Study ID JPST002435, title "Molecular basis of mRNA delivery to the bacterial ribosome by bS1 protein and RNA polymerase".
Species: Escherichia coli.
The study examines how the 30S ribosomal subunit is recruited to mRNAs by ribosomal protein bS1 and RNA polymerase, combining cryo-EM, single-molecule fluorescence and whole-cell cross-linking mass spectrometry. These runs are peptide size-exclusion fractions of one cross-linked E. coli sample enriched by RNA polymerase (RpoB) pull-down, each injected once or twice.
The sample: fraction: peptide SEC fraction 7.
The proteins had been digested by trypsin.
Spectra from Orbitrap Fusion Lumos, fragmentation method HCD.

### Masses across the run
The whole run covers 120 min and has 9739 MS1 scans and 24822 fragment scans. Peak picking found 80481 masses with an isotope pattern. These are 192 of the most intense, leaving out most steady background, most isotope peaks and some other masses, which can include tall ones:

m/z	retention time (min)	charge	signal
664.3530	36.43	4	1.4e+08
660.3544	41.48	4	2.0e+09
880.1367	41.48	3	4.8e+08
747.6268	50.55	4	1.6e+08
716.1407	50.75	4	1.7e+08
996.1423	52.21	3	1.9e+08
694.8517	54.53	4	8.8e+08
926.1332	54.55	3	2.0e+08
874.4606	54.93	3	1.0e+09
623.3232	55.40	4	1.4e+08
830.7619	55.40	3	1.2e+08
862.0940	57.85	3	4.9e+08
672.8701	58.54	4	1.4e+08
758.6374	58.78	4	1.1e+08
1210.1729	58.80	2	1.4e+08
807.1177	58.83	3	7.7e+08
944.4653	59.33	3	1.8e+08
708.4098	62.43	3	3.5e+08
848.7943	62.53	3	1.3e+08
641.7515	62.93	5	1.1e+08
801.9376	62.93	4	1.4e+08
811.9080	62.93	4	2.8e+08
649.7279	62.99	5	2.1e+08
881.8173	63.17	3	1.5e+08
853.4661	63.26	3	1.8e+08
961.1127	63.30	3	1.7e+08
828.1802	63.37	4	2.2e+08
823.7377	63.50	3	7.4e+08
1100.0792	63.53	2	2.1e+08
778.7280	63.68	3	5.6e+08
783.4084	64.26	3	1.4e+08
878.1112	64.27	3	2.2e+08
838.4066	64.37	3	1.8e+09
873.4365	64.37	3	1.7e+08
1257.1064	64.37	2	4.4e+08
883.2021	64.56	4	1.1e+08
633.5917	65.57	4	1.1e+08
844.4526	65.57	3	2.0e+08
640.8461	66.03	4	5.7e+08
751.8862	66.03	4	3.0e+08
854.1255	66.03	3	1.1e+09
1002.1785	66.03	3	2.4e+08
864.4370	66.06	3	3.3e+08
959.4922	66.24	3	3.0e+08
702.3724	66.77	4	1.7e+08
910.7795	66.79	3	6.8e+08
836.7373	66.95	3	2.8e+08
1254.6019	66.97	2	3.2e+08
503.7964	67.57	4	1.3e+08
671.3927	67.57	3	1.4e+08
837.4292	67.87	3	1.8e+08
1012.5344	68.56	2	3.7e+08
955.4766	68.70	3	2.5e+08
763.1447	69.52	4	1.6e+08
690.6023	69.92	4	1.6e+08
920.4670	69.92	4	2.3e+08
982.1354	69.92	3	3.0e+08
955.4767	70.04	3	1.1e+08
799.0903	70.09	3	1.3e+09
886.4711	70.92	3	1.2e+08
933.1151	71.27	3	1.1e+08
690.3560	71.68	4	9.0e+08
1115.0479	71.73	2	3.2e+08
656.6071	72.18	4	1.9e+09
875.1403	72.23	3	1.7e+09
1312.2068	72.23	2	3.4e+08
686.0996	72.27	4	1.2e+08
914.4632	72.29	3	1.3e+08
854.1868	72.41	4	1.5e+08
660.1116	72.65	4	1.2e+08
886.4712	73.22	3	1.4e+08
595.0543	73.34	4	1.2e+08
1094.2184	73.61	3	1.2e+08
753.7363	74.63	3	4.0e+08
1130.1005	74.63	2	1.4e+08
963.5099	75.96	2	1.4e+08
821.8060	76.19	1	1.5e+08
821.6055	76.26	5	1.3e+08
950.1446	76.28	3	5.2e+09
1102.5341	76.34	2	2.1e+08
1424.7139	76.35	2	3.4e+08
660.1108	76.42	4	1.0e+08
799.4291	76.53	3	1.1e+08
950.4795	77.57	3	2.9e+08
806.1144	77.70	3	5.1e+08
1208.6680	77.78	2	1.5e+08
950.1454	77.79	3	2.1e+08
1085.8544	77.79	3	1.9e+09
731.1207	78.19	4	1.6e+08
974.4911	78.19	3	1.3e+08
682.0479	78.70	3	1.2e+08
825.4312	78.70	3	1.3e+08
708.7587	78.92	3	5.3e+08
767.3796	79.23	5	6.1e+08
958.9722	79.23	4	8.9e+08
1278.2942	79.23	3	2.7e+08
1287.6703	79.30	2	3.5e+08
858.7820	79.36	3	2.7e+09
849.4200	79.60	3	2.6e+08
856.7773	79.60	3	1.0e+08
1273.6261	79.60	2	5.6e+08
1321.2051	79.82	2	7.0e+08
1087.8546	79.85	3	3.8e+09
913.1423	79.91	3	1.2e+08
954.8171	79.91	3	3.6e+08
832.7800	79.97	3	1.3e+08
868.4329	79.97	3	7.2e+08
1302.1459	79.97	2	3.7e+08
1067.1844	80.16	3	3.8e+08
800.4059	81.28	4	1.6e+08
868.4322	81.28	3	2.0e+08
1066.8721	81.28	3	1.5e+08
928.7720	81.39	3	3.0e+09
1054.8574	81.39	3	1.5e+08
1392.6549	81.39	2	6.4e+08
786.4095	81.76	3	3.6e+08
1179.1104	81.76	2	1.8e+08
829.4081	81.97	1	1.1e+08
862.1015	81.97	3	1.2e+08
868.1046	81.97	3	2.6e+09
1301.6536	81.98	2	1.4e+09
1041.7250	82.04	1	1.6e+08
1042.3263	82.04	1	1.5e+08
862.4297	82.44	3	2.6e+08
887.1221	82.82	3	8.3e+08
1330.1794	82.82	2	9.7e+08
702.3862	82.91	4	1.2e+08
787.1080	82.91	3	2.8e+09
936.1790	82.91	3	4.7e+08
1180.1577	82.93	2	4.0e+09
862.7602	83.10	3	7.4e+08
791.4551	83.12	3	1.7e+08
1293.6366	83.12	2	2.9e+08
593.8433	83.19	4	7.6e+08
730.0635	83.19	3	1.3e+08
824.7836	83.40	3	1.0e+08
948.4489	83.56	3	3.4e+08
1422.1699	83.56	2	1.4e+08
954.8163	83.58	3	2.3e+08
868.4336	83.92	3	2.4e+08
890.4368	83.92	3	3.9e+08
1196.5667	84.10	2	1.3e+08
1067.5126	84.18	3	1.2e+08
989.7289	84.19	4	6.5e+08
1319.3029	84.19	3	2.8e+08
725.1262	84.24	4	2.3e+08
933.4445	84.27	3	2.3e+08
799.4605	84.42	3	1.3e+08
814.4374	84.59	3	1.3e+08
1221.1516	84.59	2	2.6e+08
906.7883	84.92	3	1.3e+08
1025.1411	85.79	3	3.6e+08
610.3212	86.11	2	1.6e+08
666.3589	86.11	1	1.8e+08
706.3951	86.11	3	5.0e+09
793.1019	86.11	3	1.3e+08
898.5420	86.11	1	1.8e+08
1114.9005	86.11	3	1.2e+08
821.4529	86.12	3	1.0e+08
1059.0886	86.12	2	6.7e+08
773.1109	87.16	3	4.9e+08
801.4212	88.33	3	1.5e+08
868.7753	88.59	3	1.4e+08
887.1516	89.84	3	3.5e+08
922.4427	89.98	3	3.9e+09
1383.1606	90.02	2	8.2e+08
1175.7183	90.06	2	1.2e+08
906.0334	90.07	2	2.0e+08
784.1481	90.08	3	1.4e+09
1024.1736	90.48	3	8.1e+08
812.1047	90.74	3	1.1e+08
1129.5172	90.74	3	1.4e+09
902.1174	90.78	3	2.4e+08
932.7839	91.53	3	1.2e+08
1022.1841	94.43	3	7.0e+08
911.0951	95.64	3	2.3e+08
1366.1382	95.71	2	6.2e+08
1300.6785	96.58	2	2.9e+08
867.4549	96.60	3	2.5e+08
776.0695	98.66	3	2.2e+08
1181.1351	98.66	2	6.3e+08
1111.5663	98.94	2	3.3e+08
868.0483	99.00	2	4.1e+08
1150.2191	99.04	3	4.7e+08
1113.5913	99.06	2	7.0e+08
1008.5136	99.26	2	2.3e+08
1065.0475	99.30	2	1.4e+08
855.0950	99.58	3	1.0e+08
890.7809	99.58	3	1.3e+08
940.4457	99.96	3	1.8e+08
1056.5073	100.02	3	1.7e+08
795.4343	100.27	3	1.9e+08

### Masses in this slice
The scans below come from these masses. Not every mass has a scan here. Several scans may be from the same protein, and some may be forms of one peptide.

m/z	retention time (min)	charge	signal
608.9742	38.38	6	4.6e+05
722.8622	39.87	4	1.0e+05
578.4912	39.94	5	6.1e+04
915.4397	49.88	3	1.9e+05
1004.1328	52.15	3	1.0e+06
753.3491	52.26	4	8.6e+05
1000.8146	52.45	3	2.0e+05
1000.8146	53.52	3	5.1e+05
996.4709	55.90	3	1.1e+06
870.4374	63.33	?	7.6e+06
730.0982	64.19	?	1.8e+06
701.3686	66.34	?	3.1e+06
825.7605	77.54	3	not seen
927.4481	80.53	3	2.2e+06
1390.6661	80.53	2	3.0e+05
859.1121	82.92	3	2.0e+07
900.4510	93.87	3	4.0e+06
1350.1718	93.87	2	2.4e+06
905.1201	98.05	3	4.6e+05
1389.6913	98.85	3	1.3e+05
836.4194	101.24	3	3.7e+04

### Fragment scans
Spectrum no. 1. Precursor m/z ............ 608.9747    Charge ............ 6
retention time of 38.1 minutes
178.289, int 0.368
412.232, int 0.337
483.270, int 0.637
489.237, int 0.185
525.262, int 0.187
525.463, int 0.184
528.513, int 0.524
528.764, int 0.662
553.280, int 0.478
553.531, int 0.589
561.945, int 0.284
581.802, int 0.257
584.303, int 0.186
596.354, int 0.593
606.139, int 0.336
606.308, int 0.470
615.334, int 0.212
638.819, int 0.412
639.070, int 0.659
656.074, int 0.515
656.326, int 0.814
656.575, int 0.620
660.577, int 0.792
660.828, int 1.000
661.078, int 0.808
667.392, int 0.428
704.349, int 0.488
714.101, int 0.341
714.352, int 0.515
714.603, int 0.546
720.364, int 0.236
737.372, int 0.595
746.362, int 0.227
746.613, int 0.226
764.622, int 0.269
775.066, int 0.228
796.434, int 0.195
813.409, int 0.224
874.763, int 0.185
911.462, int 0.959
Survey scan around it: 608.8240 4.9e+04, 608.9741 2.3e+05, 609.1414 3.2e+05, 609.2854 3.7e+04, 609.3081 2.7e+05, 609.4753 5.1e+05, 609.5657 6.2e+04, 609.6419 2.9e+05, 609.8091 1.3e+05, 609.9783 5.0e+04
ID: RRPGMYTDTTRPNHLGQEVIDNSVDEALAGHAK - 90%
Interpreted peaks: 412.23 [y4], 483.27 [y5], 596.35 [y6], 667.39 [y7], 796.43 [y8], 911.46 [y9], 606.31 [y12++], 720.36 [y14++], 489.24 [b8++], 561.95 [b14+++], 704.35 [b18+++], 737.37 [b19+++], 775.07 [b20+++], 813.41 [b21+++], 606.14 [precursor-NH3^6]

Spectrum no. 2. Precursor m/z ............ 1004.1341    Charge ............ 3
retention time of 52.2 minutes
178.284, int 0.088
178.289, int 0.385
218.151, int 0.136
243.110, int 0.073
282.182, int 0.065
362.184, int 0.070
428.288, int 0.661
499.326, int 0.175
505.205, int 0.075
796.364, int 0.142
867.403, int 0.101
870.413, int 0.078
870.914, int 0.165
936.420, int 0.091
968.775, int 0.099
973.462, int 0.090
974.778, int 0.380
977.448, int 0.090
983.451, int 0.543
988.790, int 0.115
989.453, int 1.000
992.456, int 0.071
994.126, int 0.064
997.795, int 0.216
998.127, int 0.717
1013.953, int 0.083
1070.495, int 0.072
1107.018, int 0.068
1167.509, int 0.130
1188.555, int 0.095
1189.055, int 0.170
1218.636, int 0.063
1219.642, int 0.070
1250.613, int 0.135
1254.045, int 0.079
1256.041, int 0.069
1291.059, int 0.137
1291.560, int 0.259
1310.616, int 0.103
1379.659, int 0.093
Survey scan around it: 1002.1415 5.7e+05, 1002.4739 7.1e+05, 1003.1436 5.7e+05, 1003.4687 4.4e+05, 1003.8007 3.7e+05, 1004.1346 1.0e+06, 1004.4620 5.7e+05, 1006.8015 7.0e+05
ID: unknown

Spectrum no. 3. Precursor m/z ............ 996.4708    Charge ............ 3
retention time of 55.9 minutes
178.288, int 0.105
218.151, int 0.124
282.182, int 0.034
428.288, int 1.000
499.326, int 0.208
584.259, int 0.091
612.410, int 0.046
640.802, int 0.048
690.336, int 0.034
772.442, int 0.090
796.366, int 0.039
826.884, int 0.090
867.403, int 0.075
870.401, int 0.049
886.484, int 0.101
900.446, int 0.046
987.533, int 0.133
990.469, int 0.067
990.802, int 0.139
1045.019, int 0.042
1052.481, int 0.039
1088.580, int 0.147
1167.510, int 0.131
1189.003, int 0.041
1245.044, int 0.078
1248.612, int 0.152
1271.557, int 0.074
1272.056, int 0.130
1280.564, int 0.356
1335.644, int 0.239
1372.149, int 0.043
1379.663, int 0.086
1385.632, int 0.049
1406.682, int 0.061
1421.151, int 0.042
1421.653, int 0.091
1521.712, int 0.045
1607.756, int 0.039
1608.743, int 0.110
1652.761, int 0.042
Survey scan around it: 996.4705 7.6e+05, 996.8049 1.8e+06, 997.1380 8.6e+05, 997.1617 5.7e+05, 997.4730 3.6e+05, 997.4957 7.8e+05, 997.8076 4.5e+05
ID: GANFDKYAGQDIVSN(deam)ASC(cam)TTNC(cam)LAPLAK - 98%
Interpreted peaks: 218.15 [y2], 428.29 [y4], 499.33 [y5], 612.41 [y6], 772.44 [y7], 886.48 [y8], 987.53 [y9], 1088.58 [y10], 1248.61 [y11], 1335.64 [y12], 1406.68 [y13], 1521.71 [y14], 1608.74 [y15], 796.37 [b7], 867.40 [b8], 1052.48 [b10], 1167.51 [b11], 584.26 [b11++], 640.80 [b12++], 1379.66 [b13], 690.34 [b13++], 1652.76 [b16], 826.88 [b16++], 870.40 [b17++], 1245.04 [b23++], 1280.56 [b24++], 1385.63 [b26++], 1421.15 [b27++], 1421.65 [y26-NH3++], 1271.56 [b24-H2O++], 1272.06 [b24-NH3++], 990.47 [precursor-H2O+++], 990.80 [precursor-NH3+++], 282.18 [LAP internal]

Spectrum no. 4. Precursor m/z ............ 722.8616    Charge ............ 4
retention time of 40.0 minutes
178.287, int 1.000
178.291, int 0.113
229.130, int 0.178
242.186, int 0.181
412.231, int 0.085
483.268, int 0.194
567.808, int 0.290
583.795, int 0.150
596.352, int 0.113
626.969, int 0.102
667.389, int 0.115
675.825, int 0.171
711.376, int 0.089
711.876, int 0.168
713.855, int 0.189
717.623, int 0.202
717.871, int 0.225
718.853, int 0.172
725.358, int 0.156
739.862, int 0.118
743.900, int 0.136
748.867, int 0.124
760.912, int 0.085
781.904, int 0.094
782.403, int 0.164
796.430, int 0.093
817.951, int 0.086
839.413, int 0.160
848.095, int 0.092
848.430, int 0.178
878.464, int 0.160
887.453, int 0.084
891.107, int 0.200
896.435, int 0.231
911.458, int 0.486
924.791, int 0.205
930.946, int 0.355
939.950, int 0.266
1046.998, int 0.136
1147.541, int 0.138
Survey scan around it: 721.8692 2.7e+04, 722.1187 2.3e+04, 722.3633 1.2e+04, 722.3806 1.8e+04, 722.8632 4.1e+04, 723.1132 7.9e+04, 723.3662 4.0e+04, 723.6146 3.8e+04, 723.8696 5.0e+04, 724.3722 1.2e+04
Relative to scan 1, the neutral mass is about 760.39 Da lighter. Recurring here: that scan's y4, y5, y6, y7, y8 and y9.
ID: TDTTRPNHLGQEVIDNSVDEALAGHAK - 99%
Interpreted peaks: 412.23 [y4], 483.27 [y5], 596.35 [y6], 667.39 [y7], 796.43 [y8], 911.46 [y9], 675.83 [b12++], 725.36 [b13++], 781.90 [b14++], 839.41 [b15++], 896.44 [b16++], 939.95 [b17++], 626.97 [b17+++], 1047.00 [b19++], 930.95 [b17-H2O++], 782.40 [b14++ iso1]

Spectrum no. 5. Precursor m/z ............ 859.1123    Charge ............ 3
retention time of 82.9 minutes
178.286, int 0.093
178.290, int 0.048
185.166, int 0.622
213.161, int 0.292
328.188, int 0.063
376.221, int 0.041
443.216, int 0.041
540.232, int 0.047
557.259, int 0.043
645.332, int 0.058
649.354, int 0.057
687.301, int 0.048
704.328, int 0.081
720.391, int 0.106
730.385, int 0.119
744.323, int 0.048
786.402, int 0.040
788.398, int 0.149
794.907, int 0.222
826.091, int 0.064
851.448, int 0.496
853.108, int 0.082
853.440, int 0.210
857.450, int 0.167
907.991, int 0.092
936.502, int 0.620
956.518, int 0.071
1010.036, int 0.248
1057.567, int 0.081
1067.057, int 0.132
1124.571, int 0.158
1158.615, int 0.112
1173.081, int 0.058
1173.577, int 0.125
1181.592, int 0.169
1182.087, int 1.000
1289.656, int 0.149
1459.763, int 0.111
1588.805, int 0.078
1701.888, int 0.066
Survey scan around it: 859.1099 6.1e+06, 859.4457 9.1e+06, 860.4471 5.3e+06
ID: VIN(deam)DNFGIIEGLMTTVHATTATQK - 99%
Interpreted peaks: 376.22 [y3], 649.35 [y6], 720.39 [y7], 857.45 [y8], 956.52 [y9], 1057.57 [y10], 1158.62 [y11], 1289.66 [y12], 645.33 [y12++], 1459.76 [y14], 730.39 [y14++], 1588.81 [y15], 794.91 [y15++], 1701.89 [y16], 851.45 [y16++], 907.99 [y17++], 936.50 [y18++], 1010.04 [y19++], 1067.06 [y20++], 1124.57 [y21++], 1182.09 [y22++], 826.09 [y23+++], 213.16 [b2], 328.19 [b3], 443.22 [b4], 557.26 [b5], 704.33 [b6], 1173.58 [b11], 1173.08 [y22-H2O++], 540.23 [b5-NH3], 687.30 [b6-NH3], 744.32 [b7-NH3], 185.17 [a2], 853.11 [precursor-H2O+++], 853.44 [precursor-NH3+++]

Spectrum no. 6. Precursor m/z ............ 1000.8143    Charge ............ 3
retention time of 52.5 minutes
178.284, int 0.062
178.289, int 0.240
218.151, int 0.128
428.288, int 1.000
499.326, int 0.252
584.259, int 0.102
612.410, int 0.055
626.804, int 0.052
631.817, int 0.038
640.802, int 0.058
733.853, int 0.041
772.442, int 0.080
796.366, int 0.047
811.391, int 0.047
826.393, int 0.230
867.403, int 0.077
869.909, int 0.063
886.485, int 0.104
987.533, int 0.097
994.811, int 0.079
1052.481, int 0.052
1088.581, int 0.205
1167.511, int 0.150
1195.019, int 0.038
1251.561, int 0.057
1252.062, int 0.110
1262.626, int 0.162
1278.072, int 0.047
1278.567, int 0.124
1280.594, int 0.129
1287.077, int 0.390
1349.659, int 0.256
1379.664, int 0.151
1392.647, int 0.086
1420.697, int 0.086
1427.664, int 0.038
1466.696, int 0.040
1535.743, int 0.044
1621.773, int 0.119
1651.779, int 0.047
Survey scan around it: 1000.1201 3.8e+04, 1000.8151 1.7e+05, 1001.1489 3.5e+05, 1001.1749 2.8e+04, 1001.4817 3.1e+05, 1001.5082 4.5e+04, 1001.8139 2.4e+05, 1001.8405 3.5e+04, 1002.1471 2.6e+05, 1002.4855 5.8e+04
Compared with scan 3, the neutral mass is about 13.03 Da heavier. Shared peaks include that scan's y2, y4, y5, y6, y7, y8, y9 and y10. Moved by the same mass, divided by the ion's charge: scan 3's b23++ to 1251.56, b24++ to 1287.08, b27++ to 1427.66, y15 to 1621.77.
ID: GANFDKYAGQDIVSNASC(pam)TTNC(cam)LAPLAK - 90%
Interpreted peaks: 218.15 [y2], 428.29 [y4], 499.33 [y5], 612.41 [y6], 772.44 [y7], 886.49 [y8], 987.53 [y9], 1088.58 [y10], 1262.63 [y11], 631.82 [y11++], 1349.66 [y12], 1420.70 [y13], 1621.77 [y15], 811.39 [y15++], 796.37 [b7], 867.40 [b8], 1052.48 [b10], 1167.51 [b11], 584.26 [b11++], 1280.59 [b12], 640.80 [b12++], 1379.66 [b13], 1466.70 [b14], 733.85 [b14++], 1651.78 [b16], 826.39 [b16++], 869.91 [b17++], 1195.02 [b22++], 1251.56 [b23++], 1287.08 [b24++], 1427.66 [b27++], 1278.07 [b24-H2O++], 1278.57 [b24-NH3++], 994.81 [precursor-H2O+++], 1252.06 [b23++ iso1]

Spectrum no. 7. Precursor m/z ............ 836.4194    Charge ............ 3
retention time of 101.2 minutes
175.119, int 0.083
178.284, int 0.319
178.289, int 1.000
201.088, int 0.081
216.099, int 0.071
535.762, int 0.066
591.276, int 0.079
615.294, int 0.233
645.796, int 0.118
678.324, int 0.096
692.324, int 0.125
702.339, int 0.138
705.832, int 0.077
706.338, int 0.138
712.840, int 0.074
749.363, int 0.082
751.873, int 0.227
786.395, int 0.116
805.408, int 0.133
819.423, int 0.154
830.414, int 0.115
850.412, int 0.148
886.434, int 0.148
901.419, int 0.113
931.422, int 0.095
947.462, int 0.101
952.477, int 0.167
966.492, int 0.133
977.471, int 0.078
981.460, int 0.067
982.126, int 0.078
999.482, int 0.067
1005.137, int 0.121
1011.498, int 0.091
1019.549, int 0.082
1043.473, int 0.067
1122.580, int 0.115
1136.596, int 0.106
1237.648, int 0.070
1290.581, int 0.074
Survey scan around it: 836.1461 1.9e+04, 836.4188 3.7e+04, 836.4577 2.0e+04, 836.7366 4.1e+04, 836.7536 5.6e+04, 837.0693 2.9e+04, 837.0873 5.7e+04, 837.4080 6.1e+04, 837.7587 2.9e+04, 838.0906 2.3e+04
ID: no confident match

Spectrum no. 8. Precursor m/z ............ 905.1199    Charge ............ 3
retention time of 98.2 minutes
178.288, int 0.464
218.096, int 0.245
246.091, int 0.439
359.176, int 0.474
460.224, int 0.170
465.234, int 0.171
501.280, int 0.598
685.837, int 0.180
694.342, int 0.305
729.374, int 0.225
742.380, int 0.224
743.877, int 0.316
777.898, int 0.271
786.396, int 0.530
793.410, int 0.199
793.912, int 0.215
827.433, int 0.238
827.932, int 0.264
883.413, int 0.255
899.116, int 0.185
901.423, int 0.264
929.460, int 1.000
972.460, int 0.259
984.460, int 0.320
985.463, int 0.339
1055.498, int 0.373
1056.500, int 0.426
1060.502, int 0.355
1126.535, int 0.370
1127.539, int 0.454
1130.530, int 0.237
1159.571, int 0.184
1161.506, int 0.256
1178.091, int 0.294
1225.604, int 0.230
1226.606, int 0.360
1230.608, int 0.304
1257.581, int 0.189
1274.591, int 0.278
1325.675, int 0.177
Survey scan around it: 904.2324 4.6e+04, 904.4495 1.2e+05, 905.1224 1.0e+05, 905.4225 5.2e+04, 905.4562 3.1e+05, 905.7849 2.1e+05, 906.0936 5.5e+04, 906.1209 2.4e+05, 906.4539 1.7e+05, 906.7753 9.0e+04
ID: DLLC(cam)DPQTSGGLLLAVMPE(me)AENEVK - 15%; alternatively DLLC(cam)DPQTSGGLLLAVMPEAE(me)NEVK - 10%; alternatively DLLC(cam)DPQTSGGLLLAVMPEAENE(me)VK - 10%
Interpreted peaks (best match): 929.46 [y8], 465.23 [y8++], 1060.50 [y9], 1159.57 [y10], 1230.61 [y11], 1257.58 [b12], 1325.68 [y12-H2O], 899.12 [precursor-H2O+++]

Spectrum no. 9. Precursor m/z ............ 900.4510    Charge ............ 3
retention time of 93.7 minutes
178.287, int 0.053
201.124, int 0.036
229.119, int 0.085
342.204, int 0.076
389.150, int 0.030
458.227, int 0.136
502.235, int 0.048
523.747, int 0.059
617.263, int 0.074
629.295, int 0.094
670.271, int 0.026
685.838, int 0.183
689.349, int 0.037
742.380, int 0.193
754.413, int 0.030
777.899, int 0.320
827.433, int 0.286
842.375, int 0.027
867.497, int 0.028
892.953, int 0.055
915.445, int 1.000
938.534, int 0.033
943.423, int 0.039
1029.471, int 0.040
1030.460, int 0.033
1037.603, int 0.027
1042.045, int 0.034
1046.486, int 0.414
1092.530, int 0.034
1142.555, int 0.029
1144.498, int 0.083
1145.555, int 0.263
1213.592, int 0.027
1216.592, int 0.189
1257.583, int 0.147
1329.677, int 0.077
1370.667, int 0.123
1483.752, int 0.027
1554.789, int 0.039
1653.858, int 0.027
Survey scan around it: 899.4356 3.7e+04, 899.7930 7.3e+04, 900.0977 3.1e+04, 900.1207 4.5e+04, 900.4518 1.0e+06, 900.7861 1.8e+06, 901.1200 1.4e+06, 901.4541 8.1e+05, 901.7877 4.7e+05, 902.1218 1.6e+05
ID: DLLC(cam)DPQTSGGLLLAVMPEAENEVK - 99%
Interpreted peaks: 689.35 [y6], 915.45 [y8], 458.23 [y8++], 1046.49 [y9], 523.75 [y9++], 1145.56 [y10], 1216.59 [y11], 1329.68 [y12], 1042.05 [y20++], 229.12 [b2], 342.20 [b3], 502.24 [b4], 617.26 [b5], 842.38 [b7], 943.42 [b8], 1030.46 [b9], 1144.50 [b11], 1257.58 [b12], 1370.67 [b13], 1483.75 [b14], 1554.79 [b15], 1653.86 [b16], 201.12 [a2], 389.15 [LC(cam)D internal], 670.27 [PEAENE internal]

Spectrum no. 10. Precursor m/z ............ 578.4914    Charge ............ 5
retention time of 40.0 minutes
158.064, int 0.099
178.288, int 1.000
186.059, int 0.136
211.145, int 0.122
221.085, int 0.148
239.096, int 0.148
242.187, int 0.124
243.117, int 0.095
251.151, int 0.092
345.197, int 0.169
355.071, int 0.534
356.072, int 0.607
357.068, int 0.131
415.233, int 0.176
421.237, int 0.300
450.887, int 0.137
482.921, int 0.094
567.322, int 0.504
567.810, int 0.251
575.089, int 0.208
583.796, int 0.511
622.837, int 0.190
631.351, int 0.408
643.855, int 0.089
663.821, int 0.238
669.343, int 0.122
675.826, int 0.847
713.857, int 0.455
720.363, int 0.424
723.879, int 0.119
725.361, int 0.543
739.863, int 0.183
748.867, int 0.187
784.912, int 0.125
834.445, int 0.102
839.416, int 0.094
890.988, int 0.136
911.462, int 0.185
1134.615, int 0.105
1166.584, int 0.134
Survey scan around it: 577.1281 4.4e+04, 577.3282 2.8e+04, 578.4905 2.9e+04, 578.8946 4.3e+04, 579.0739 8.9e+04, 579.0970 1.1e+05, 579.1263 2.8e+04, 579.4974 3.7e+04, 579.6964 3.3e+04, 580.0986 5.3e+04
Same neutral mass as scan 4, at another charge and at about the same time. Shared peaks include scan 4's b12++, b13++, b15++ and y9.
ID: TDTTRPNHLGQEVIDNSVDEALAGHAK - 60%
Interpreted peaks: 911.46 [y9], 663.82 [y13++], 720.36 [y14++], 675.83 [b12++], 450.89 [b12+++], 725.36 [b13++], 839.42 [b15++], 575.09 [precursor-NH3^5]

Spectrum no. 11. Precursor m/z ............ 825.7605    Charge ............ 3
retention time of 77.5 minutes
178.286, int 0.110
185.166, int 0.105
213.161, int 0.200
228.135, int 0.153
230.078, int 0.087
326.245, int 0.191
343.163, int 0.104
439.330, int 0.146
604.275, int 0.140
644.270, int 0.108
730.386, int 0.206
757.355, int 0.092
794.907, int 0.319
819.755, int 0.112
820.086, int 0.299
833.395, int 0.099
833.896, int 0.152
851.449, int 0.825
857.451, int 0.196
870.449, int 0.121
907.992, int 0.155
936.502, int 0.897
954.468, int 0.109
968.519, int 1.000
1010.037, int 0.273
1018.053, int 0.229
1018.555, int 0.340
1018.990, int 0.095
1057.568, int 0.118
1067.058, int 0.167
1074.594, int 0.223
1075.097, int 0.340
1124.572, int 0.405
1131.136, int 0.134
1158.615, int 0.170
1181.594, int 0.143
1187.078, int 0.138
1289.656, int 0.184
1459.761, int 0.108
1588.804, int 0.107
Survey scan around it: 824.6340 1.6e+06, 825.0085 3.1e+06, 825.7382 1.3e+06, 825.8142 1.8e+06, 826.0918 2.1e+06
Relative to scan 5, the neutral mass is about 100.06 Da lighter. The peaks in common include that scan's y15, y15++, y16++, y17++, y18++, y19++, y20++ and y21++. Shifted by that mass: that scan's b3 to 228.14 (b2 here), b4 to 343.16 (b3 here), b6 to 604.28 (b5 here).
ID: INDNFGIIEGLMTTVHATTATQK - 99%
Interpreted peaks: 857.45 [y8], 1057.57 [y10], 1158.62 [y11], 1289.66 [y12], 1459.76 [y14], 730.39 [y14++], 1588.80 [y15], 794.91 [y15++], 851.45 [y16++], 907.99 [y17++], 936.50 [y18++], 1010.04 [y19++], 1067.06 [y20++], 1124.57 [y21++], 1181.59 [y22++], 228.14 [b2], 343.16 [b3], 604.28 [b5], 644.27 [b6-NH3], 757.36 [b7-NH3], 819.76 [precursor-H2O+++], 820.09 [precursor-NH3+++], 230.08 [ND internal]

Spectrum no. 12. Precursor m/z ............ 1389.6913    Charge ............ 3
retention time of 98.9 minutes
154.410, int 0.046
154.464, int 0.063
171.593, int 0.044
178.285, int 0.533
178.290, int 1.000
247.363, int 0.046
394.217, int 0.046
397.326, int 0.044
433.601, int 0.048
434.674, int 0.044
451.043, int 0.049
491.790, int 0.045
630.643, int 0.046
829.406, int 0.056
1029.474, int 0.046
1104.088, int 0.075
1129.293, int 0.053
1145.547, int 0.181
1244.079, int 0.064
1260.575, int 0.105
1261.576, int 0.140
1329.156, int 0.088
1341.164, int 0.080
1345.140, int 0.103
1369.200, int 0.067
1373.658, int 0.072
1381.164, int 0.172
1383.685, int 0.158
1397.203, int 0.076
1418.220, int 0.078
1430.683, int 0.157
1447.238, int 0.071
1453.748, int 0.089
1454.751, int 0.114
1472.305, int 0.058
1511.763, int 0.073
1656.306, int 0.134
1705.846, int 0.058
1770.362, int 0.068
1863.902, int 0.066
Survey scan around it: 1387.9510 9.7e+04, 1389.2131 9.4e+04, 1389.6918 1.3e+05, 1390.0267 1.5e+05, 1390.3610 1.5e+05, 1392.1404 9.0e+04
ID: ILNTWEVSSDEVLASQ(deam)EVHDISVAIGIDPDSDDLSQLR - 70%
Interpreted peaks: 1260.58 [y11], 1430.68 [y13], 1341.16 [y25++], 1447.24 [y27++], 1656.31 [y31++], 1705.85 [y32++], 1770.36 [y33++], 1145.55 [b10], 1373.66 [b12], 1369.20 [b25++], 1511.76 [b28++], 829.41 [y7-NH3], 1383.69 [precursor-H2O+++], 1261.58 [y11 iso1]

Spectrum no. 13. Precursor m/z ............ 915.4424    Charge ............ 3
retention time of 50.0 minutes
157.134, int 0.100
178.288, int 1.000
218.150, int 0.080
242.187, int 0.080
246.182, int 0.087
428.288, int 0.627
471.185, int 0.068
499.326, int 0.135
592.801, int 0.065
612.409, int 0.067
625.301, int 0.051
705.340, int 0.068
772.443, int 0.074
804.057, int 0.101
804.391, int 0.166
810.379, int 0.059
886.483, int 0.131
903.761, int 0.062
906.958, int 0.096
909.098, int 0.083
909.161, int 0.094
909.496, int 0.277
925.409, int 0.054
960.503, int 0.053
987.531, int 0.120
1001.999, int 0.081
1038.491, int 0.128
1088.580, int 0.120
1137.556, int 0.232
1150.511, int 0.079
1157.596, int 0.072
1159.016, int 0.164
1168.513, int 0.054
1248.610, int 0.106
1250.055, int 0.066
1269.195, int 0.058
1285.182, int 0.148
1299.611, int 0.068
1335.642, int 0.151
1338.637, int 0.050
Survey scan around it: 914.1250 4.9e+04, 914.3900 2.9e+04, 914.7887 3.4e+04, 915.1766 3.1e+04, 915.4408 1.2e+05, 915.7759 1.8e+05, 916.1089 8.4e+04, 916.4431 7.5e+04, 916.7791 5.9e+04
Against scan 3, the neutral mass is about 243.09 Da lighter. The peaks in common include scan 3's y5, y6, y7, y8, y9, y10, y11 and y12. Moved by the same mass, divided by the ion's charge: that scan's b16++ to 705.34 (b13++ here), b24++ to 1159.02 (b21++ here), b27++ to 1299.61 (b24++ here).
ID: FDKYAGQDIVSNASC(cam)TTNC(cam)LAPLAK - 99%
Interpreted peaks: 218.15 [y2], 428.29 [y4], 499.33 [y5], 612.41 [y6], 772.44 [y7], 886.48 [y8], 987.53 [y9], 1088.58 [y10], 1248.61 [y11], 1335.64 [y12], 625.30 [b5], 810.38 [b7], 925.41 [b8], 1038.49 [b9], 1137.56 [b10], 1338.64 [b12], 705.34 [b13++], 1159.02 [b21++], 1299.61 [b24++], 1150.51 [b21-NH3++]

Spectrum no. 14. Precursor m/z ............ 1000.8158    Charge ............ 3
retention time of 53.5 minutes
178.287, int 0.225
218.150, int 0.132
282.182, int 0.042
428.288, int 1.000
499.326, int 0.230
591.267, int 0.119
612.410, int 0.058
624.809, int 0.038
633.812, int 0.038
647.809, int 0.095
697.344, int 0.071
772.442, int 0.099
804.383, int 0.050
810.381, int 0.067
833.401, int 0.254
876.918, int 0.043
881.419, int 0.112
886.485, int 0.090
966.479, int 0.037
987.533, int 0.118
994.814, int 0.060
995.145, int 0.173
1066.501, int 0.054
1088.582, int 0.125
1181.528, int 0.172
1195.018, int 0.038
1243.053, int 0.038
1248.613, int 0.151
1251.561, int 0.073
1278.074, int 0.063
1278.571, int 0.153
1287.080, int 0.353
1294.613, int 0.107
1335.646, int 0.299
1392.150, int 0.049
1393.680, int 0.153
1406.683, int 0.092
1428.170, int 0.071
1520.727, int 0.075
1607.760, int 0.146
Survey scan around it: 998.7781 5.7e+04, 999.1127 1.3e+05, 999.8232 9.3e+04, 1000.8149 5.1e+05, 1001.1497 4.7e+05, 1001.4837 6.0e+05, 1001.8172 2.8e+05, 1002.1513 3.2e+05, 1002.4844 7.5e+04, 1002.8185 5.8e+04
ID: no reliable match

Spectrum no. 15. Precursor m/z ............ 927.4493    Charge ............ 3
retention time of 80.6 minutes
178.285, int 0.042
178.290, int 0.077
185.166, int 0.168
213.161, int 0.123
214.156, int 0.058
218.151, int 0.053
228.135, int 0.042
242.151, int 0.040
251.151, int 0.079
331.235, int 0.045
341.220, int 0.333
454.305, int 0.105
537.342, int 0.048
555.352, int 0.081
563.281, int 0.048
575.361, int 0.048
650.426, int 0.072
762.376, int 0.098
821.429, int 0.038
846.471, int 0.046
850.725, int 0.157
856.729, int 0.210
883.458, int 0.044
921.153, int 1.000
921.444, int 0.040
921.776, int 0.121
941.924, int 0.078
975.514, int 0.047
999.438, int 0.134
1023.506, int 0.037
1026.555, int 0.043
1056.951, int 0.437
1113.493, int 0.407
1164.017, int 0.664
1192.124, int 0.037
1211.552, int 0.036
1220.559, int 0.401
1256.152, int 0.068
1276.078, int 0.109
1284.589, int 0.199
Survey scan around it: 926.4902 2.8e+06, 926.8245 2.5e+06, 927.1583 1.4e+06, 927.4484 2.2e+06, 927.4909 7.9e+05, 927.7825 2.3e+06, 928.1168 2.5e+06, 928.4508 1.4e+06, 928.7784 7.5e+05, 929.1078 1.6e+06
ID: LVQLTIDDEDDQRTDAMMDMLLAK - 99%
Interpreted peaks: 218.15 [y2], 331.24 [y3], 575.36 [y5], 821.43 [y7], 1023.51 [y9], 762.38 [y13++], 941.92 [y16++], 999.44 [y17++], 1056.95 [y18++], 1113.49 [y19++], 1164.02 [y20++], 1220.56 [y21++], 1284.59 [y22++], 856.73 [y22+++], 213.16 [b2], 341.22 [b3], 454.31 [b4], 555.35 [b5], 1211.55 [y21-H2O++], 1276.08 [y22-NH3++], 537.34 [b5-H2O], 650.43 [b6-H2O], 185.17 [a2], 921.44 [precursor-H2O+++], 921.78 [precursor-NH3+++], 214.16 [QL-CO internal], 228.14 [VQ internal], 242.15 [QL internal]

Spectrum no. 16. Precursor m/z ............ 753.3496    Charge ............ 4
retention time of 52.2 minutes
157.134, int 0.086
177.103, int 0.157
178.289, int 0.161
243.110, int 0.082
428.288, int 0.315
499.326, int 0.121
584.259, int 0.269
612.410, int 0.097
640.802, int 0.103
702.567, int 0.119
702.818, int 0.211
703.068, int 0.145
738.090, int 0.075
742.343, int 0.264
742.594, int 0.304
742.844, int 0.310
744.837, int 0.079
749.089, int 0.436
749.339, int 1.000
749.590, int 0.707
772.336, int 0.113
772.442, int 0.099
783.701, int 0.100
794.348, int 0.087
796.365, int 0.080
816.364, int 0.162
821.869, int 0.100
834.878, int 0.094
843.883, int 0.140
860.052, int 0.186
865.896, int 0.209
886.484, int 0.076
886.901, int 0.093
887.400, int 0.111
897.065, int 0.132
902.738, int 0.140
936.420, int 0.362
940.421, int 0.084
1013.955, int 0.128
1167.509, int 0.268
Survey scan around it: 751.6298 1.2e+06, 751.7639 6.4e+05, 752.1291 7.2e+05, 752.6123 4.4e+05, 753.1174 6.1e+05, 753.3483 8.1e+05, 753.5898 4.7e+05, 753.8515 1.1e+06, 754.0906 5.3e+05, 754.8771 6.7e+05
ID: no reliable match

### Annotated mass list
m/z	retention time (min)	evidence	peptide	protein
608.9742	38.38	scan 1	RRPGMYTDTTRPNHLGQEVIDNSVDEALAGHAK	parE
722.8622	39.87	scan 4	TDTTRPNHLGQEVIDNSVDEALAGHAK	parE
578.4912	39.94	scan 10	TDTTRPNHLGQEVIDNSVDEALAGHAK (uncertain)	parE, if the peptide is right
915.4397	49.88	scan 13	FDKYAGQDIVSNASC(cam)TTNC(cam)LAPLAK	gapA
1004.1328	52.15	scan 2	unlabelled	-
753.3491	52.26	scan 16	unlabelled	-
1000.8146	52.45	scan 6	GANFDKYAGQDIVSNASC(pam)TTNC(cam)LAPLAK	gapA
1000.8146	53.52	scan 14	unlabelled	-
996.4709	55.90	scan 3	GANFDKYAGQDIVSN(deam)ASC(cam)TTNC(cam)LAPLAK	gapA
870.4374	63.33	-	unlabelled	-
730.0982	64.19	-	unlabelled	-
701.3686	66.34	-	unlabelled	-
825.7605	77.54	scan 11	INDNFGIIEGLMTTVHATTATQK	gapA
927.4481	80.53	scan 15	LVQLTIDDEDDQRTDAMMDMLLAK	parE
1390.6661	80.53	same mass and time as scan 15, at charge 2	LVQLTIDDEDDQRTDAMMDMLLAK	parE
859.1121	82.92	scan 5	VIN(deam)DNFGIIEGLMTTVHATTATQK	gapA
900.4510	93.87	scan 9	DLLC(cam)DPQTSGGLLLAVMPEAENEVK	selD
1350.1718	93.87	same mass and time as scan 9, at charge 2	DLLC(cam)DPQTSGGLLLAVMPEAENEVK	selD
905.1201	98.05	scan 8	DLLC(cam)DPQTSGGLLLAVMPE(me)AENEVK (only a guess)	selD, if the peptide is right
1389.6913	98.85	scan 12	ILNTWEVSSDEVLASQ(deam)EVHDISVAIGIDPDSDDLSQLR (uncertain)	parE, if the peptide is right
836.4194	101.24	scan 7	unlabelled	-

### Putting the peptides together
- Scans 1, 4 and 15: 3 peptides of DNA topoisomerase 4 subunit B (parE, P20083). These scans cover residues 21-53 and 586-609 of its 630 residues. Scans 10 and 12 may belong here too.
- Scans 3, 5, 6, 11 and 13: 4 peptides of Glyceraldehyde-3-phosphate dehydrogenase A (gapA, P0A9B4). These scans cover residues 133-184 of its 331 residues.